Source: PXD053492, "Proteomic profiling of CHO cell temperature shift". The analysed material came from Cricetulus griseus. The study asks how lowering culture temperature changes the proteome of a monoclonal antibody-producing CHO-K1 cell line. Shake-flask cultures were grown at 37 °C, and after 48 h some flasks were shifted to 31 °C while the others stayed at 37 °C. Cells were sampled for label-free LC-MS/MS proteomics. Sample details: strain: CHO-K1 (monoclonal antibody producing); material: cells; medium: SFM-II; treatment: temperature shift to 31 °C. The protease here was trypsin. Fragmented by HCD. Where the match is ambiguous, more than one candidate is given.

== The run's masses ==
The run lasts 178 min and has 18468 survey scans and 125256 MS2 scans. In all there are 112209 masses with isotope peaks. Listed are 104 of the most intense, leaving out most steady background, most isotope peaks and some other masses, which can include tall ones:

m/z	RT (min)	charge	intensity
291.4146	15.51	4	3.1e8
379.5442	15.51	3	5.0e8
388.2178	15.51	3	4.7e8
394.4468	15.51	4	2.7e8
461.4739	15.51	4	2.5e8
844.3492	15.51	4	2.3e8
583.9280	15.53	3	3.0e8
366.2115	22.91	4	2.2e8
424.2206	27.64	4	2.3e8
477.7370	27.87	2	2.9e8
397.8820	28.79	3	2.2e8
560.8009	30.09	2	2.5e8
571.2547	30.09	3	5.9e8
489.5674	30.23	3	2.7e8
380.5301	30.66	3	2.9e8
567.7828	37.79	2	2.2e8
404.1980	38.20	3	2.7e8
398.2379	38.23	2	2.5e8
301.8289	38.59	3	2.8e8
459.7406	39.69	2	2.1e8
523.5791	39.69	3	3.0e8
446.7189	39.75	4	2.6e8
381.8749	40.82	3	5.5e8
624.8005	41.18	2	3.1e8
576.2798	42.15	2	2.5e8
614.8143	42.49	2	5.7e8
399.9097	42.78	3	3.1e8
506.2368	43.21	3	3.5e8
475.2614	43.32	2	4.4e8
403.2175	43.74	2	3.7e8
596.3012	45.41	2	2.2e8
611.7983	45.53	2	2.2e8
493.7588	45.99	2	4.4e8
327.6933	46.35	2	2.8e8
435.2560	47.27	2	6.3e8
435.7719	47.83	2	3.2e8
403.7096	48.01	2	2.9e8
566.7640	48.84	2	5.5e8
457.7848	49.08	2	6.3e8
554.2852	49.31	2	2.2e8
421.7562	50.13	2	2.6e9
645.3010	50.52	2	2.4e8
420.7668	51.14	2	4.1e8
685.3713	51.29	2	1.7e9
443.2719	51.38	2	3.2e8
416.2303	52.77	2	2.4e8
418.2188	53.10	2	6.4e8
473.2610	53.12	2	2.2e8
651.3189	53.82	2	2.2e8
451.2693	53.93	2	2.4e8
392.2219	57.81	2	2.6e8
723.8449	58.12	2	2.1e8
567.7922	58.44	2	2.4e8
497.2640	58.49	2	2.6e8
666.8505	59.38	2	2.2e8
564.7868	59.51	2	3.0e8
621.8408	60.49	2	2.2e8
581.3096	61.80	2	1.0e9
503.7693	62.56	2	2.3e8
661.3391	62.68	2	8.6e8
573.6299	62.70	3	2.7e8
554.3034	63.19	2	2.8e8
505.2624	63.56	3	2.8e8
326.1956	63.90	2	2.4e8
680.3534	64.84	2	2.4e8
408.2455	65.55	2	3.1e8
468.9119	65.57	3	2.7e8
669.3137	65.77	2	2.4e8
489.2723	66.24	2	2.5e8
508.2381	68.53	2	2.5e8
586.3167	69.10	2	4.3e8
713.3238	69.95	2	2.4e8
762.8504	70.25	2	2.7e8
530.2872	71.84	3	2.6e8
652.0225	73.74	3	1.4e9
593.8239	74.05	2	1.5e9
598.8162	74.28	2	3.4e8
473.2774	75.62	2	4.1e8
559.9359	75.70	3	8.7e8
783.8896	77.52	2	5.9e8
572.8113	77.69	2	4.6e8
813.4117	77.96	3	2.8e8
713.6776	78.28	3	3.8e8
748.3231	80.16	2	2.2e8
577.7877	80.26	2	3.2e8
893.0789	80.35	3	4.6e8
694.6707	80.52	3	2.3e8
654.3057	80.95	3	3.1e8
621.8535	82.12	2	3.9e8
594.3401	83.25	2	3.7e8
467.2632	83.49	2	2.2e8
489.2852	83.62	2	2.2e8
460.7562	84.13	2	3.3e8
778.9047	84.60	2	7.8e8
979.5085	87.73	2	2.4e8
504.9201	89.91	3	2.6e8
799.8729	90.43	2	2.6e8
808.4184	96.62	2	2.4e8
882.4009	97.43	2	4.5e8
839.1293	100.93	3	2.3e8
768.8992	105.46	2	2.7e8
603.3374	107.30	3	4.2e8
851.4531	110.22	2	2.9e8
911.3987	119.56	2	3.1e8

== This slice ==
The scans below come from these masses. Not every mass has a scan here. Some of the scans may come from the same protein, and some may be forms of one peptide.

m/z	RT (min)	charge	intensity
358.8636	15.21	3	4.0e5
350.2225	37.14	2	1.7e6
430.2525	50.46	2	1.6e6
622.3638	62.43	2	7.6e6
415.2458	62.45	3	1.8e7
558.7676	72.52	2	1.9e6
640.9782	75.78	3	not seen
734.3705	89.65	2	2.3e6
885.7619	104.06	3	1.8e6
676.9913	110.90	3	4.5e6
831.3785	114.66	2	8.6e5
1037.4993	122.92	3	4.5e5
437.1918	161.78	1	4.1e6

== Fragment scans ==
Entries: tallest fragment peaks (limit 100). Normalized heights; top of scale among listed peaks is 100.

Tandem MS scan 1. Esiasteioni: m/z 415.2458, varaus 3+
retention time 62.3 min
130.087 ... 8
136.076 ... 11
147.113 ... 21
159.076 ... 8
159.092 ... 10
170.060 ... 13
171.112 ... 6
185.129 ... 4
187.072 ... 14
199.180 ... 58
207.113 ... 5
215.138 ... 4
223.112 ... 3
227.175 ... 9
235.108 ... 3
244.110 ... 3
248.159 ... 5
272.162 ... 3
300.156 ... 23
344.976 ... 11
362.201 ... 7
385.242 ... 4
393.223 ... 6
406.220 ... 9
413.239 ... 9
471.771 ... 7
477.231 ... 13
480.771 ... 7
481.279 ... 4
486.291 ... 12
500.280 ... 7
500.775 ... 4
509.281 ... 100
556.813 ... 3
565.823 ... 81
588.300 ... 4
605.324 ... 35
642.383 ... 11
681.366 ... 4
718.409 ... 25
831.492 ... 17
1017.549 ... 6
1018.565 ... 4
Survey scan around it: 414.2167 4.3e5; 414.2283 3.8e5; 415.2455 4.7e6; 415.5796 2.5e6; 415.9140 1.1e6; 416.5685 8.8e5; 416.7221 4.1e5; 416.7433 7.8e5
Proposed peptide: LLGELLKDNTK
Estimated confidence: 99%
Protein: Transaldolase (TALDO1, Q8VI73)
Annotated peaks: y1 at 147.11 | y2 at 248.16 | y3 at 362.20 | y4 at 477.23 | y5 at 605.32 | y6 at 718.41 | y7 at 831.49 | y8(2+) at 480.77 | y9 at 1017.55 | y9(2+) at 509.28 | y10(2+) at 565.82 | b2 at 227.18 | b4 at 413.24 | y1-NH3 at 130.09 | y5-NH3 at 588.30 | y9-H2O(2+) at 500.28 | y10-H2O(2+) at 556.81 | a2 at 199.18 | a4 at 385.24 | internal GE-CO at 159.08 | internal LG at 171.11 | internal GE at 187.07 | internal LGE at 300.16

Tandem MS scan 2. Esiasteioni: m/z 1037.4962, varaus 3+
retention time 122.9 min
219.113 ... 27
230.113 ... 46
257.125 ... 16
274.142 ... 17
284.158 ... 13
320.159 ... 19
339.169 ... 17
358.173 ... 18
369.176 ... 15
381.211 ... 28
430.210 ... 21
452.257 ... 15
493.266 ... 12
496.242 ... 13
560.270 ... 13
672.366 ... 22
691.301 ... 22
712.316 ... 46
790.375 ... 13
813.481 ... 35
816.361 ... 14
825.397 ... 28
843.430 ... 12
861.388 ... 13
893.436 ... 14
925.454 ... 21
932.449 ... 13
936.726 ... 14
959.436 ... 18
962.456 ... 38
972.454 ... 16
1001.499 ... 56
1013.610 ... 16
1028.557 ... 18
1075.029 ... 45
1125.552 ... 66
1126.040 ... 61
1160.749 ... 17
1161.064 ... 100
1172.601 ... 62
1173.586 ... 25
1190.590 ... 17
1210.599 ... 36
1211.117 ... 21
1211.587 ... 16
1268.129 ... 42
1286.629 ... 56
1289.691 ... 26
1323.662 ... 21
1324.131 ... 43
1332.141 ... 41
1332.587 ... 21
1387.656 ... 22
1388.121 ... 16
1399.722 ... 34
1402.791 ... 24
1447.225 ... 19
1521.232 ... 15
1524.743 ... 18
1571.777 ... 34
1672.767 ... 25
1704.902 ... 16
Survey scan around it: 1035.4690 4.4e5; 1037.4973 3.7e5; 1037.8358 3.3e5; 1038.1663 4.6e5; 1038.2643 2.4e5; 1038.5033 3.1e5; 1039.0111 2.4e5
Proposed peptide: AFTQQDVATFSELTGDINPLHISEDYAK
Estimated confidence: 99%
Protein: Hydroxyacyl-thioester dehydratase type 2, mitochondrial (Htd2, A0A8C2MAE1)
Annotated peaks: y3 at 381.21 | y4 at 496.24 | y6 at 712.32 | y7 at 825.40 | y10 at 1172.60 | y11 at 1286.63 | y12 at 1399.72 | y14 at 1571.78 | y18(2+) at 1001.50 | y19(2+) at 1075.03 | y20(2+) at 1125.55 | y21(2+) at 1161.06 | y22(2+) at 1210.60 | y23(2+) at 1268.13 | y24(2+) at 1332.14 | b2 at 219.11 | b3 at 320.16 | b6 at 691.30 | b7 at 790.38 | b9 at 962.46 | y25-NH3(2+) at 1387.66 | b4-H2O at 430.21 | internal TQ at 230.11 | internal QQ at 257.13 | internal TQQ at 358.17

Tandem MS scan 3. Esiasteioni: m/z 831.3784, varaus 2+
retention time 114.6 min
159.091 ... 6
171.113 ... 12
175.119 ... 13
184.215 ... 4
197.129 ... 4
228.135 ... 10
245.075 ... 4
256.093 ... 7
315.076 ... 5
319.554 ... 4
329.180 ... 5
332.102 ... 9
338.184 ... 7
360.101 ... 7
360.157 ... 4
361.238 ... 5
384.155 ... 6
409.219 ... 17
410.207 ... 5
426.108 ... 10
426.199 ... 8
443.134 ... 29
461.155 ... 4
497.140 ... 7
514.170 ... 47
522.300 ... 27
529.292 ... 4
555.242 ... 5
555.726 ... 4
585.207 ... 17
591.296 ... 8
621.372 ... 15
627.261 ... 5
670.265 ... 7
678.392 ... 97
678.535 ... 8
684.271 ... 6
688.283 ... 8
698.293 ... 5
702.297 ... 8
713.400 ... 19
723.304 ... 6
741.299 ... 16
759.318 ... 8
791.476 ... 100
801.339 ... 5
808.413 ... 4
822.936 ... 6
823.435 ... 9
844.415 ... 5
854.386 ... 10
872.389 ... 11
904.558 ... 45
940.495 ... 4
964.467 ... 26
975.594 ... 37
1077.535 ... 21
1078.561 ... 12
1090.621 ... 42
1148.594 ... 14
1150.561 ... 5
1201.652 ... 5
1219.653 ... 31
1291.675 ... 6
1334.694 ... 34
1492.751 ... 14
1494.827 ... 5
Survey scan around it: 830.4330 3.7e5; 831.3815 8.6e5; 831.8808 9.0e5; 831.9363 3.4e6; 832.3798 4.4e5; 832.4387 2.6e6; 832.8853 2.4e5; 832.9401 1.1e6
Proposed peptide: C[Carbamidomethyl]GNQ[Ammonia-loss]AAIMELDDTLK
Estimated confidence: 65%
Other candidates: C[Carbamidomethyl]GN[Ammonia-loss]QAAIMELDDTLK [10%]
Protein: Serine/threonine-protein phosphatase (I79_005760, G3H627), if the peptide is right
Annotated peaks for the first candidate: y5 at 591.30 | y8 at 964.47 | y9 at 1077.54 | y10 at 1148.59 | b3 at 332.10 | b4 at 443.13 | b5 at 514.17 | b6 at 585.21 | b7 at 698.29 | b3-NH3 at 315.08 | b4-NH3 at 426.11 | b5-NH3 at 497.14

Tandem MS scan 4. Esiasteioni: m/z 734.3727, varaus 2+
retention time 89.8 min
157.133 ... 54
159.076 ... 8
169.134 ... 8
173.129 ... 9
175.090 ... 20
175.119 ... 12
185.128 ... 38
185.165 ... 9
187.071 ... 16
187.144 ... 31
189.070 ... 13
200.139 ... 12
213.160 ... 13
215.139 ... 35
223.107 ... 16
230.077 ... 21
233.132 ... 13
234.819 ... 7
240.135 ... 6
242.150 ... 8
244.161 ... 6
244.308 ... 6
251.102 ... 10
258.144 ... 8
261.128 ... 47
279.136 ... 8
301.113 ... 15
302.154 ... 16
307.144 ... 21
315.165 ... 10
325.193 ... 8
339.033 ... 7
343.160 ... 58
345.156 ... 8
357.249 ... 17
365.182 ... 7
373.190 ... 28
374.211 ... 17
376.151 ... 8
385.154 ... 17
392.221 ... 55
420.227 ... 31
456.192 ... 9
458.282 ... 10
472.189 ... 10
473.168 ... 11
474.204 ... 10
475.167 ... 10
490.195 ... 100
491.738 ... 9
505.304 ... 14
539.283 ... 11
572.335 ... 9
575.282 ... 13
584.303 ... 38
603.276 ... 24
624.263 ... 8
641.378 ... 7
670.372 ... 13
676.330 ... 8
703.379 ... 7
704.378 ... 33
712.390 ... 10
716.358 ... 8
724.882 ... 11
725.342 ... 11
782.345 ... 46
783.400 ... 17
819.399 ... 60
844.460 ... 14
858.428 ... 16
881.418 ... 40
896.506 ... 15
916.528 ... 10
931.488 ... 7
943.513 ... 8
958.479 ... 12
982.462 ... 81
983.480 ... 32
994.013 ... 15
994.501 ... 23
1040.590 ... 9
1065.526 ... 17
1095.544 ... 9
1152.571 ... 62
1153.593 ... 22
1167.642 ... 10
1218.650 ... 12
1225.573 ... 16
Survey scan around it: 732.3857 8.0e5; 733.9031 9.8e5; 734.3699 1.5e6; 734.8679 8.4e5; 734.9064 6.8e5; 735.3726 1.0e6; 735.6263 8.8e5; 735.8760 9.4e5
Proposed peptide: not identified

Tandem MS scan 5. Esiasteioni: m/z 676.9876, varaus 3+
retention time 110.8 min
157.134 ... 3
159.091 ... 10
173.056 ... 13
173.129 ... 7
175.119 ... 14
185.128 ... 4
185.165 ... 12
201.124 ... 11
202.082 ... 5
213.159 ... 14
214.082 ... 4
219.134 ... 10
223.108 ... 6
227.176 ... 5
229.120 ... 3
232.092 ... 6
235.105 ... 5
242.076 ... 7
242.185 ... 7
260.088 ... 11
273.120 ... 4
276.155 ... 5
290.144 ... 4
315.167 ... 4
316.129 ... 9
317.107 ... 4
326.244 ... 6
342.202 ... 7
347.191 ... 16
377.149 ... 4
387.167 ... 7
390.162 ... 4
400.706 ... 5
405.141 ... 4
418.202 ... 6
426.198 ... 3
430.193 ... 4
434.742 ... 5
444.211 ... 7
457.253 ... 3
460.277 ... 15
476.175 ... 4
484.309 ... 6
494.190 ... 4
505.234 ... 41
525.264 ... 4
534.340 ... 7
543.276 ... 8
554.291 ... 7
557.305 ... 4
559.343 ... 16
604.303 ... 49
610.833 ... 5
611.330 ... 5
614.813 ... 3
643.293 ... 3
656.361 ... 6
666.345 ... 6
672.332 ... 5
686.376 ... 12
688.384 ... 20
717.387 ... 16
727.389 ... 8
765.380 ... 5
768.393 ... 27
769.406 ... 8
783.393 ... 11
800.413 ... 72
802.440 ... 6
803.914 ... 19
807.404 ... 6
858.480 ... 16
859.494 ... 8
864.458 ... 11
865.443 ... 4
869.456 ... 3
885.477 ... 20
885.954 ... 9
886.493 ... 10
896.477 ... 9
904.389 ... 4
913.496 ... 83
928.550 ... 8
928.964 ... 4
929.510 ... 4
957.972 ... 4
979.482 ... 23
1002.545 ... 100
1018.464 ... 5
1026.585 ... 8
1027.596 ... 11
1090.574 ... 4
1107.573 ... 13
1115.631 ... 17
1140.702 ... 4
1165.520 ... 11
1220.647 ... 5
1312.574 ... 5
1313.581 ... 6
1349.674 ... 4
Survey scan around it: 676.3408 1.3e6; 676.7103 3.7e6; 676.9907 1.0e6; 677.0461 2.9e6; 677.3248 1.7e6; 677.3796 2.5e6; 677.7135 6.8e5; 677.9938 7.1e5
Proposed peptide: DGSYAWEIKDFLVSQDR
Estimated confidence: 99%
Protein: LRP chaperone MESD (Mesd, G3I9P1)
Annotated peaks: y1 at 175.12 | y2 at 290.14 | y3 at 418.20 | y4 at 505.23 | y5 at 604.30 | y6 at 717.39 | y7 at 864.46 | y8 at 979.48 | y9 at 1107.57 | y9(2+) at 554.29 | y10 at 1220.65 | y10(2+) at 610.83 | y12(2+) at 768.39 | y13(2+) at 803.91 | y15(2+) at 928.96 | b2 at 173.06 | b3 at 260.09 | b5 at 494.19 | b10 at 1165.52 | b11 at 1312.57 | y2-NH3 at 273.12 | y9-NH3 at 1090.57 | y11-H2O(2+) at 666.35 | b3-H2O at 242.08 | b4-H2O at 405.14 | b5-H2O at 476.18 | b8-H2O at 904.39 | a3 at 232.09 | internal VSQ at 315.17 | internal AWE at 387.17 | internal VSQD at 430.19 | internal WEIK at 557.31 | imm W at 159.09 | y10(2+)+i at 611.33 | b11+i at 1313.58
Apparently also in the isolation window: KLELSDNIISGGLEVLAEK (3+, m/z 676.71): b2 at 242.19 | y2 at 276.16 | y3 at 347.19 | y4 at 460.28 | b4 at 484.31 | y5 at 559.34 | y6 at 688.38 | b7 at 800.41 | b8 at 913.50 | y10 at 1002.55 | b9 at 1026.59 | y11 at 1115.63

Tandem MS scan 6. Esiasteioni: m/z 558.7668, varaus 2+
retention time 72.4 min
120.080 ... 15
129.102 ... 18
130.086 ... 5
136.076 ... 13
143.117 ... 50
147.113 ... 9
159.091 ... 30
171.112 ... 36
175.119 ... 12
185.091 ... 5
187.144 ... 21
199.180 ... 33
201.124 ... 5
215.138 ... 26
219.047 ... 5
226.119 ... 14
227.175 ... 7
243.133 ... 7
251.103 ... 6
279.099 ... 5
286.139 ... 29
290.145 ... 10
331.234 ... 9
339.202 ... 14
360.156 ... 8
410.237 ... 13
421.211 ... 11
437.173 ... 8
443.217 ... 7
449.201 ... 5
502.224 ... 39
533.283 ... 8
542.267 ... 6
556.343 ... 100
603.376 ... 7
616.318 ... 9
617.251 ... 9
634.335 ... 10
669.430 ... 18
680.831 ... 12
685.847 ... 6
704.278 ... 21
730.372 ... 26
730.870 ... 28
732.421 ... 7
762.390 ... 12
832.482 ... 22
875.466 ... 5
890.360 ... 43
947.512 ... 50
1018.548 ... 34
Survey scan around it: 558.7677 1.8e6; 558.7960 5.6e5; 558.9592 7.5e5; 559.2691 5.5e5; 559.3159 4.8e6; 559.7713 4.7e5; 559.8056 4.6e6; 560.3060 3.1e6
Proposed peptide: LLWSDPDDR
Estimated confidence: 99%
Protein: Serine/threonine-protein phosphatase (I79_005760, G3H627)
Annotated peaks: y1 at 175.12 | y2 at 290.15 | y4 at 502.22 | y5 at 617.25 | y6 at 704.28 | y7 at 890.36 | b2 at 227.18 | y7-NH3(2+) at 437.17 | a2 at 199.18 | imm W at 159.09

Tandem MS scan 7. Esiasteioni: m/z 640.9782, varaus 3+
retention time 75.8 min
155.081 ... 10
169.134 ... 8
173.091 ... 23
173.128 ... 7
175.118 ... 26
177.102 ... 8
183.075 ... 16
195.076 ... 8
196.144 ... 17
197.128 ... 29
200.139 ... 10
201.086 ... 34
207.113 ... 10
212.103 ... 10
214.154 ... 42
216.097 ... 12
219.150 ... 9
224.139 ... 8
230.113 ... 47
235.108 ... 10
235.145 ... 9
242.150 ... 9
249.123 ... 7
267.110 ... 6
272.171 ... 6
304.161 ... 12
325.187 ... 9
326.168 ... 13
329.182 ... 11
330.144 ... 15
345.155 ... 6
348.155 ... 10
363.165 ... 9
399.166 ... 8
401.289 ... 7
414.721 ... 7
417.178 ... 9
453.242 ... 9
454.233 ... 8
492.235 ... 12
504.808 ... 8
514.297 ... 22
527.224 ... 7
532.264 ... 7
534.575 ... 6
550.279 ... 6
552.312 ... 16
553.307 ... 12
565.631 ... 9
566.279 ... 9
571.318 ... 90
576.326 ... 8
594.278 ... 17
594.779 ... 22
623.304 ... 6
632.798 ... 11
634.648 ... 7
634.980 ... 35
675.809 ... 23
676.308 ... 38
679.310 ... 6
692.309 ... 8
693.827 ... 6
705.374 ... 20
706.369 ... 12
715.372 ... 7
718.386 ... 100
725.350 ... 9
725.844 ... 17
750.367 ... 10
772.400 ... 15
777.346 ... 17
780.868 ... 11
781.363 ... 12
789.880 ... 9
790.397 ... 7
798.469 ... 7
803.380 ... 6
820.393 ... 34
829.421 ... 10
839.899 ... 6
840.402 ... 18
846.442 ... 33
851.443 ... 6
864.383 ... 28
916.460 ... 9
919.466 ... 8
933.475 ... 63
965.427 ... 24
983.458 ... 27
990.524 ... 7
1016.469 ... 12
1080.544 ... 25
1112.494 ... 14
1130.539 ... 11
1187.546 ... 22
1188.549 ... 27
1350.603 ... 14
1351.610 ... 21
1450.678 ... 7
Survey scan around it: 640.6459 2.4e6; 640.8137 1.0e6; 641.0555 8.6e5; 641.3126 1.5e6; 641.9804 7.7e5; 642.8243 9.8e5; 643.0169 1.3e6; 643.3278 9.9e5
Proposed peptide: QITQVYGFYDEC[Carbamidomethyl]LRK via the M+1 peak
Estimated confidence: 90%
Protein: Serine/threonine-protein phosphatase (I79_005760, G3H627)
Annotated peaks: y4 at 576.33 | y5 at 705.37 | y6 at 820.39 | y7 at 983.46 | y7(2+) at 492.24 | y8 at 1130.54 | y9 at 1187.55 | y9(2+) at 594.28 | y10 at 1350.60 | y10(2+) at 675.81 | y11(2+) at 725.35 | y13(2+) at 839.90 | b2 at 242.15 | b7 at 790.40 | y3-NH3(2+) at 200.14 | y6-NH3 at 803.38 | y12-NH3(2+) at 780.87 | b2-H2O at 224.14 | b3-H2O at 325.19 | b3-NH3 at 326.17 | b4-H2O at 453.24 | b4-NH3 at 454.23 | b5-H2O at 552.31 | b5-NH3 at 553.31 | b6-H2O at 715.37 | b7-H2O at 772.40 | b8-H2O at 919.47 | a2 at 214.15 | prec-H2O(3+) at 634.65 | prec-NH3(3+) at 634.98 | internal TQV at 329.18 | y9(2+)+i at 594.78 | y10(2+)+i at 676.31 | y12-NH3(2+)+i at 781.36 | y13(2+)+i at 840.40 | y9+i at 1188.55 | y10+i at 1351.61

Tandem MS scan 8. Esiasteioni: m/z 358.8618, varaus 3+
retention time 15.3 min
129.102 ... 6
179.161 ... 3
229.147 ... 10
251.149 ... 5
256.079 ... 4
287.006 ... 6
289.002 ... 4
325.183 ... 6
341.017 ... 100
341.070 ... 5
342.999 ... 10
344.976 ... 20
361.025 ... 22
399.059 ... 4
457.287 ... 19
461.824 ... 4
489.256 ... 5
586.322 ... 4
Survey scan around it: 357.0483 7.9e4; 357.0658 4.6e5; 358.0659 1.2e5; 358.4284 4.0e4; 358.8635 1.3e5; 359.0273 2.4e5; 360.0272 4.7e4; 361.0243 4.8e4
Proposed peptide: THLHEPGKR
Estimated confidence: 85%
Protein: E3 ubiquitin-protein ligase makorin-2 (Mkrn2, A0A3L7H7K3)
Annotated peaks: y4 at 457.29 | y4(2+) at 229.15 | y5 at 586.32 | y8(3+) at 325.18 | b4 at 489.26

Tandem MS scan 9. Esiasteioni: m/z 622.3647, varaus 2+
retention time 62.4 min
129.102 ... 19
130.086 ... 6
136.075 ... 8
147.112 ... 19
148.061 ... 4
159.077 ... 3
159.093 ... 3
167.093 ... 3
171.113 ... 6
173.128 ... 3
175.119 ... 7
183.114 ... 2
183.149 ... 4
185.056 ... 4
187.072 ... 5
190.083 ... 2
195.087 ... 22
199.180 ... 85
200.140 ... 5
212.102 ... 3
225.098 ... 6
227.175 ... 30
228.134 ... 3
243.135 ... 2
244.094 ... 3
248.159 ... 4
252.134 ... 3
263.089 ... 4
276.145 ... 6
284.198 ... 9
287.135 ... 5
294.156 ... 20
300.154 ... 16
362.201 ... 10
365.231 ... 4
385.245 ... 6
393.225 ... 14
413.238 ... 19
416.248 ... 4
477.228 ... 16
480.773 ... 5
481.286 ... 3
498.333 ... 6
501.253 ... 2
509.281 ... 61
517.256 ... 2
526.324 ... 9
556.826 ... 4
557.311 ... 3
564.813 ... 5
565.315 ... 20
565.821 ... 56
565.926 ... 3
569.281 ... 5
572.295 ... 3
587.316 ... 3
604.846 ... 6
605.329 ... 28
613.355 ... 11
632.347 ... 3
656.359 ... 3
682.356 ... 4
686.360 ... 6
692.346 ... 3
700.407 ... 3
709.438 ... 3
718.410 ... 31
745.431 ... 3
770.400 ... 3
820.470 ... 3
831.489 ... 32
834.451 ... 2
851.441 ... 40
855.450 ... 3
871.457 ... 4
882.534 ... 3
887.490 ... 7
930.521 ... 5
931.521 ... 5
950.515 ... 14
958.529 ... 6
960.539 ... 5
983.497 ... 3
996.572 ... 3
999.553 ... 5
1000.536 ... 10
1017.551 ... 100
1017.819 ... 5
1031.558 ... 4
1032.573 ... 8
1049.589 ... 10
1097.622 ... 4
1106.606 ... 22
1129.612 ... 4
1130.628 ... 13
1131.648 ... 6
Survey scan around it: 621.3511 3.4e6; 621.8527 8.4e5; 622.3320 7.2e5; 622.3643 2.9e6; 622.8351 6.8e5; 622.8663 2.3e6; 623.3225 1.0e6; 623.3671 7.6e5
The same neutral mass as scan 1, in a different charge state and at about the same time. Recurring here: that scan's y4, y5, y6, y7, y8(2+), y9, y9(2+) and y10(2+).
Proposed peptide: LLGELLKDNTK
Estimated confidence: 99%
Protein: Transaldolase (TALDO1, Q8VI73)
Annotated peaks: y1 at 147.11 | y2 at 248.16 | y3 at 362.20 | y4 at 477.23 | y5 at 605.33 | y6 at 718.41 | y7 at 831.49 | y7(2+) at 416.25 | y8 at 960.54 | y8(2+) at 480.77 | y9 at 1017.55 | y9(2+) at 509.28 | y10 at 1130.63 | y10(2+) at 565.82 | b2 at 227.18 | b3 at 284.20 | b4 at 413.24 | b5 at 526.32 | b8 at 882.53 | b9 at 996.57 | b10 at 1097.62 | y1-H2O at 129.10 | y1-NH3 at 130.09 | y5-H2O at 587.32 | y5-H2O(2+) at 294.16 | y6-H2O at 700.41 | y9-H2O at 999.55 | y9-NH3 at 1000.54 | y10-H2O(2+) at 556.83 | y10-NH3(2+) at 557.31 | a2 at 199.18 | a4 at 385.25 | prec-H2O(2+) at 613.36 | internal GE-CO at 159.08 | internal LG at 171.11 | internal GE at 187.07 | internal EL at 243.14 | internal LGE at 300.15
Apparently also in the isolation window: HGVVPLATYMR (2+, m/z 622.33): y1 at 175.12 | b2 at 195.09 | b4 at 393.23 | y7 at 851.44 | y8 at 950.52 | y10 at 1106.61

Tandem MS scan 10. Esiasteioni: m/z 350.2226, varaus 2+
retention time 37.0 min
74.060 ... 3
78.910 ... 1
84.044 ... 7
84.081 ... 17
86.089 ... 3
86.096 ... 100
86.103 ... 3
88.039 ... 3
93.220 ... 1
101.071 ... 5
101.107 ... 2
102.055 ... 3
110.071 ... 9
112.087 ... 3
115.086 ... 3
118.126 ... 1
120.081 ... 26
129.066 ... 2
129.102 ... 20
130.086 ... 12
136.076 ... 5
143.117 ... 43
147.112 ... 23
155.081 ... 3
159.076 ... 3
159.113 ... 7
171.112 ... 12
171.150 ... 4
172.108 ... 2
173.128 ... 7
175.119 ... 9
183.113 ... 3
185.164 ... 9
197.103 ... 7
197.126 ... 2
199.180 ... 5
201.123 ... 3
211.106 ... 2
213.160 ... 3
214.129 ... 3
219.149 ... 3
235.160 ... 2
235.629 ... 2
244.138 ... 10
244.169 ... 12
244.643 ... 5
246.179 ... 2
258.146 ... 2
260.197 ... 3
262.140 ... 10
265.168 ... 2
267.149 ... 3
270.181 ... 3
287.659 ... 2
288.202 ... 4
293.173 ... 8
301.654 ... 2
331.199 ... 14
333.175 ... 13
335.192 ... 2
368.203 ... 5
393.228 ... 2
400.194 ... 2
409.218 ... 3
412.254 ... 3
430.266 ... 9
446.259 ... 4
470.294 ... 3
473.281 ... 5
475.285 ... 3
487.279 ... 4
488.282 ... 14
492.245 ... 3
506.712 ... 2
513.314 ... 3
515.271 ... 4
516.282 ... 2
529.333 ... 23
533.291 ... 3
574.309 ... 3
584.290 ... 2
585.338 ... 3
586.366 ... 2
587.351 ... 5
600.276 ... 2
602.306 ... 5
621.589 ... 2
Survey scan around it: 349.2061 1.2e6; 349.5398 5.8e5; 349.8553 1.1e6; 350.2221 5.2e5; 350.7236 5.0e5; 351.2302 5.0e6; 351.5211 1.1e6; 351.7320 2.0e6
Proposed peptide: GLVVSPK
Estimated confidence: 95%
Protein: Thioredoxin-like protein (Txnl4a, A0A8C2M6G5)
Annotated peaks: y1 at 147.11 | y2 at 244.17 | y3 at 331.20 | y4 at 430.27 | y5 at 529.33 | y5(2+) at 265.17 | b2 at 171.11 | b3 at 270.18 | y1-H2O at 129.10 | y1-NH3 at 130.09 | y4-H2O at 412.25 | a2 at 143.12 | internal LV-CO at 185.16 | internal LV at 213.16 | imm K-NH3 at 84.08 | imm L/I at 86.10 | imm K at 101.11
Apparently also in the isolation window: VQMRSDLAK (3+, m/z 349.86): y4 at 446.26 | b4 at 515.27 | y5 at 533.29 | b5 at 602.31

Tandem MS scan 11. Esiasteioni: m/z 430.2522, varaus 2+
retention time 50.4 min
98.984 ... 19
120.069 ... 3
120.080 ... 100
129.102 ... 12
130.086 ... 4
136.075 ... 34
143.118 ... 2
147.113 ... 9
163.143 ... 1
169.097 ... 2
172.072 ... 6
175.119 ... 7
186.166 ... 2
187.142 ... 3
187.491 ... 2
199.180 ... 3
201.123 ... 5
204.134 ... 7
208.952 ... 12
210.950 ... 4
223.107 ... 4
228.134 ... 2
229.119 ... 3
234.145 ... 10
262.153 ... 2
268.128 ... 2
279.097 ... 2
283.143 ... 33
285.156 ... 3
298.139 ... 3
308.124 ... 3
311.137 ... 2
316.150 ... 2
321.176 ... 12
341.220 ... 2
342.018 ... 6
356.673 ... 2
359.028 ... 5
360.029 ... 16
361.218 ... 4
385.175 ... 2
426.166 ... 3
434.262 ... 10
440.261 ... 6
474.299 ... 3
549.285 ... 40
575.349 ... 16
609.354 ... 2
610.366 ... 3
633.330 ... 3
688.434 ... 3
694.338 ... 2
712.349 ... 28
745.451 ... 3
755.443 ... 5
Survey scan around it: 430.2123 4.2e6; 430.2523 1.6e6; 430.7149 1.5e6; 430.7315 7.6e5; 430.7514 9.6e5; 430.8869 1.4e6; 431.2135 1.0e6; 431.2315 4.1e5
Proposed peptide: NGLTLVSR
Estimated confidence: 90%
Protein: Serine/threonine-protein phosphatase (I79_005760, G3H627)
Annotated peaks: y1 at 175.12 | y2 at 262.15 | y3 at 361.22 | y4 at 474.30 | y5 at 575.35 | y6 at 688.43 | y7 at 745.45 | b2 at 172.07 | b3 at 285.16 | b3-NH3 at 268.13

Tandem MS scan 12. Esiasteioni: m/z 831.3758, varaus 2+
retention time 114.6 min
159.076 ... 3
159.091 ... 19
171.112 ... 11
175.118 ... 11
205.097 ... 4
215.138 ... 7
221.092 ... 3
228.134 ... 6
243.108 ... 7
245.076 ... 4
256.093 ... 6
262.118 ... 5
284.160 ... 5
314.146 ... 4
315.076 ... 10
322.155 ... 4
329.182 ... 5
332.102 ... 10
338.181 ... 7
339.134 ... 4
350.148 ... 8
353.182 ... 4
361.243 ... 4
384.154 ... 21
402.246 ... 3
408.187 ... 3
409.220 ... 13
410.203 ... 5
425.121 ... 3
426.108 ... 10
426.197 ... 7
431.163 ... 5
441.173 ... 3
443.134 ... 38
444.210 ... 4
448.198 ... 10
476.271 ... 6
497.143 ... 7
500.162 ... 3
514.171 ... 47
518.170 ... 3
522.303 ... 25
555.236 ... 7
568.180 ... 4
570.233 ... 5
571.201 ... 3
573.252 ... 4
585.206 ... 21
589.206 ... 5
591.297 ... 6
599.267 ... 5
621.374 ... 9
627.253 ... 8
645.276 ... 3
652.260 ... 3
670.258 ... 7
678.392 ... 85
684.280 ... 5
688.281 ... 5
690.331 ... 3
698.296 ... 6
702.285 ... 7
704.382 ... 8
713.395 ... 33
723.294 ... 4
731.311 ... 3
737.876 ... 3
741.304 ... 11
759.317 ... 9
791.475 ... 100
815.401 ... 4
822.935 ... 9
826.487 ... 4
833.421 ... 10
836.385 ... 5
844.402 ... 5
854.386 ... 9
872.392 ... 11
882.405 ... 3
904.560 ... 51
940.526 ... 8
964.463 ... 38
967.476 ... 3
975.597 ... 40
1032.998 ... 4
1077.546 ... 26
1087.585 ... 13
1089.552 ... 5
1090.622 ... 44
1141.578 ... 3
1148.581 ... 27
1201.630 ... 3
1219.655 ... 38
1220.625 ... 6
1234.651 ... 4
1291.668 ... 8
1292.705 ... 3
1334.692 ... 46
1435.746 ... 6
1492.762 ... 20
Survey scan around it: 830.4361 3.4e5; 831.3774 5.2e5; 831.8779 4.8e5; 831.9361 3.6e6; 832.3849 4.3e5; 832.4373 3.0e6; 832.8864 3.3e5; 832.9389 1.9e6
Proposed peptide: C[Carbamidomethyl]GNQ[Ammonia-loss]AAIMELDDTLK
Estimated confidence: 65%
Other candidates: C[Carbamidomethyl]GN[Ammonia-loss]QAAIMELDDTLK [5%]
Protein: Serine/threonine-protein phosphatase (I79_005760, G3H627), if the peptide is right
Annotated peaks for the first candidate: y3 at 361.24 | y4 at 476.27 | y5 at 591.30 | y6 at 704.38 | y7 at 833.42 | y8 at 964.46 | y9 at 1077.55 | y10 at 1148.58 | b3 at 332.10 | b4 at 443.13 | b5 at 514.17 | b6 at 585.21 | b7 at 698.30 | b3-NH3 at 315.08 | b4-H2O at 425.12 | b4-NH3 at 426.11 | b5-NH3 at 497.14 | b6-NH3 at 568.18

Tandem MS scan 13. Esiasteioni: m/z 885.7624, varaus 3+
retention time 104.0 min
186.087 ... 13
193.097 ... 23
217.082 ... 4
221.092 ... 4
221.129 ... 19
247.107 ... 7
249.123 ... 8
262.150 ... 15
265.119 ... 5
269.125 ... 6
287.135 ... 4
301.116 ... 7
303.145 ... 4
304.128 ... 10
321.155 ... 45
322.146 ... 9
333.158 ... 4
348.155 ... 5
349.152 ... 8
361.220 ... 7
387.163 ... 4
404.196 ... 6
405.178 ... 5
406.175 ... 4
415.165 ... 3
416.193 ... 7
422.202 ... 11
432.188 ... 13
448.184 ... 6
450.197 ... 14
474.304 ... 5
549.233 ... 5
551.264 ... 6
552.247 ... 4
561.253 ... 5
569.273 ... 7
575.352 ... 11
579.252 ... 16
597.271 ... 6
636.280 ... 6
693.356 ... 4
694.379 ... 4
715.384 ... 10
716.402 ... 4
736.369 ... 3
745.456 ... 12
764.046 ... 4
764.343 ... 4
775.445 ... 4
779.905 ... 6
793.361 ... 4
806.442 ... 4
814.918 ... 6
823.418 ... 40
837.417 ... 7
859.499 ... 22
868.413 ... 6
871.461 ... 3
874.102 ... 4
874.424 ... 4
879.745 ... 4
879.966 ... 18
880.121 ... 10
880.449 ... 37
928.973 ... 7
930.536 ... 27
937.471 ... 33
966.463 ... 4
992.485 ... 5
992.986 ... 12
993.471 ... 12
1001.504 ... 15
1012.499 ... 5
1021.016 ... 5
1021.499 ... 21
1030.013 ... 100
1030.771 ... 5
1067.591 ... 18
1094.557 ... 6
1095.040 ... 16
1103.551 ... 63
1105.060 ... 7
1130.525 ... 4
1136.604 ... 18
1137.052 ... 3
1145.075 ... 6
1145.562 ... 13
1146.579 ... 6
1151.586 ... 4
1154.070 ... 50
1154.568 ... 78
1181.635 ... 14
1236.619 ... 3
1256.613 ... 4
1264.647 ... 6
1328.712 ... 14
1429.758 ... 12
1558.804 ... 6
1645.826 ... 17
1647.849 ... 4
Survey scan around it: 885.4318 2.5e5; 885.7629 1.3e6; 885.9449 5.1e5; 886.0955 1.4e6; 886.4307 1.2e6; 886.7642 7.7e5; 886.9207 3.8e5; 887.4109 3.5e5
Relative to scan 11, the neutral mass is about 1795.78 Da heavier. Shared peaks include that scan's y2, y3, y4, y5 and y7.
Proposed peptide: GAGYTFGQDISETFNHANGLTLVSR
Estimated confidence: 99%
Protein: Serine/threonine-protein phosphatase (I79_005760, G3H627)
Annotated peaks: y2 at 262.15 | y3 at 361.22 | y4 at 474.30 | y5 at 575.35 | y7 at 745.46 | y8 at 859.50 | y9 at 930.54 | y10 at 1067.59 | y11 at 1181.64 | y12 at 1328.71 | y13 at 1429.76 | y13(2+) at 715.38 | y14 at 1558.80 | y14(2+) at 779.91 | y15 at 1645.83 | y15(2+) at 823.42 | y16(2+) at 879.97 | y17(2+) at 937.47 | y18(2+) at 1001.50 | y19(2+) at 1030.01 | y20(2+) at 1103.55 | y21(2+) at 1154.07 | b3 at 186.09 | b4 at 349.15 | b5 at 450.20 | b6 at 597.27 | y17-NH3(2+) at 928.97 | y18-H2O(2+) at 992.49 | y18-NH3(2+) at 992.99 | y19-H2O(2+) at 1021.02 | y19-NH3(2+) at 1021.50 | y20-H2O(2+) at 1094.56 | y20-NH3(2+) at 1095.04 | y21-H2O(2+) at 1145.08 | y21-NH3(2+) at 1145.56 | b5-H2O at 432.19 | b6-H2O at 579.25 | b7-H2O at 636.28 | b8-H2O at 764.34 | a4 at 321.16 | a5 at 422.20 | a6 at 569.27 | internal GY-CO at 193.10 | internal SE at 217.08 | internal GY at 221.09 | internal TF-CO at 221.13 | internal YT-H2O at 247.11 | internal TF at 249.12 | internal YT at 265.12 | internal GQD at 301.12 | internal FGQ at 333.16 | internal FGQD at 448.18 | y21(2+)+i at 1154.57

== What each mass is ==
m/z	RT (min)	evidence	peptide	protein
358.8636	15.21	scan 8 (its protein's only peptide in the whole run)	THLHEPGKR	Mkrn2 (rests on one peptide)
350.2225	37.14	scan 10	GLVVSPK	Txnl4a
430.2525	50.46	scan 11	NGLTLVSR	Serine/threonine-protein phosphatase (G3H627)
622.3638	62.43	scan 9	LLGELLKDNTK	TALDO1
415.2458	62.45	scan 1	LLGELLKDNTK	TALDO1
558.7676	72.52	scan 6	LLWSDPDDR	Serine/threonine-protein phosphatase (G3H627)
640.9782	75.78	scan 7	QITQVYGFYDEC[Carbamidomethyl]LRK via the M+1 peak	Serine/threonine-protein phosphatase (G3H627)
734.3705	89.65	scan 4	unknown	-
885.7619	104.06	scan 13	GAGYTFGQDISETFNHANGLTLVSR	Serine/threonine-protein phosphatase (G3H627)
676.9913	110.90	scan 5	DGSYAWEIKDFLVSQDR	Mesd
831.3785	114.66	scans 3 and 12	C[Carbamidomethyl]GNQ[Ammonia-loss]AAIMELDDTLK (uncertain)	Serine/threonine-protein phosphatase (G3H627), if the peptide is right
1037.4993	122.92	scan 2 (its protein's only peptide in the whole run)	AFTQQDVATFSELTGDINPLHISEDYAK	Htd2 (rests on one peptide)
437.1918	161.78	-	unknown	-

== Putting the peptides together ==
- Scans 6, 7, 11 and 13: 4 peptides of Serine/threonine-protein phosphatase (I79_005760, G3H627). These scans cover residues 169-183, 245-253 and 262-286 of its 356 residues. Scans 3 and 12 may belong here too.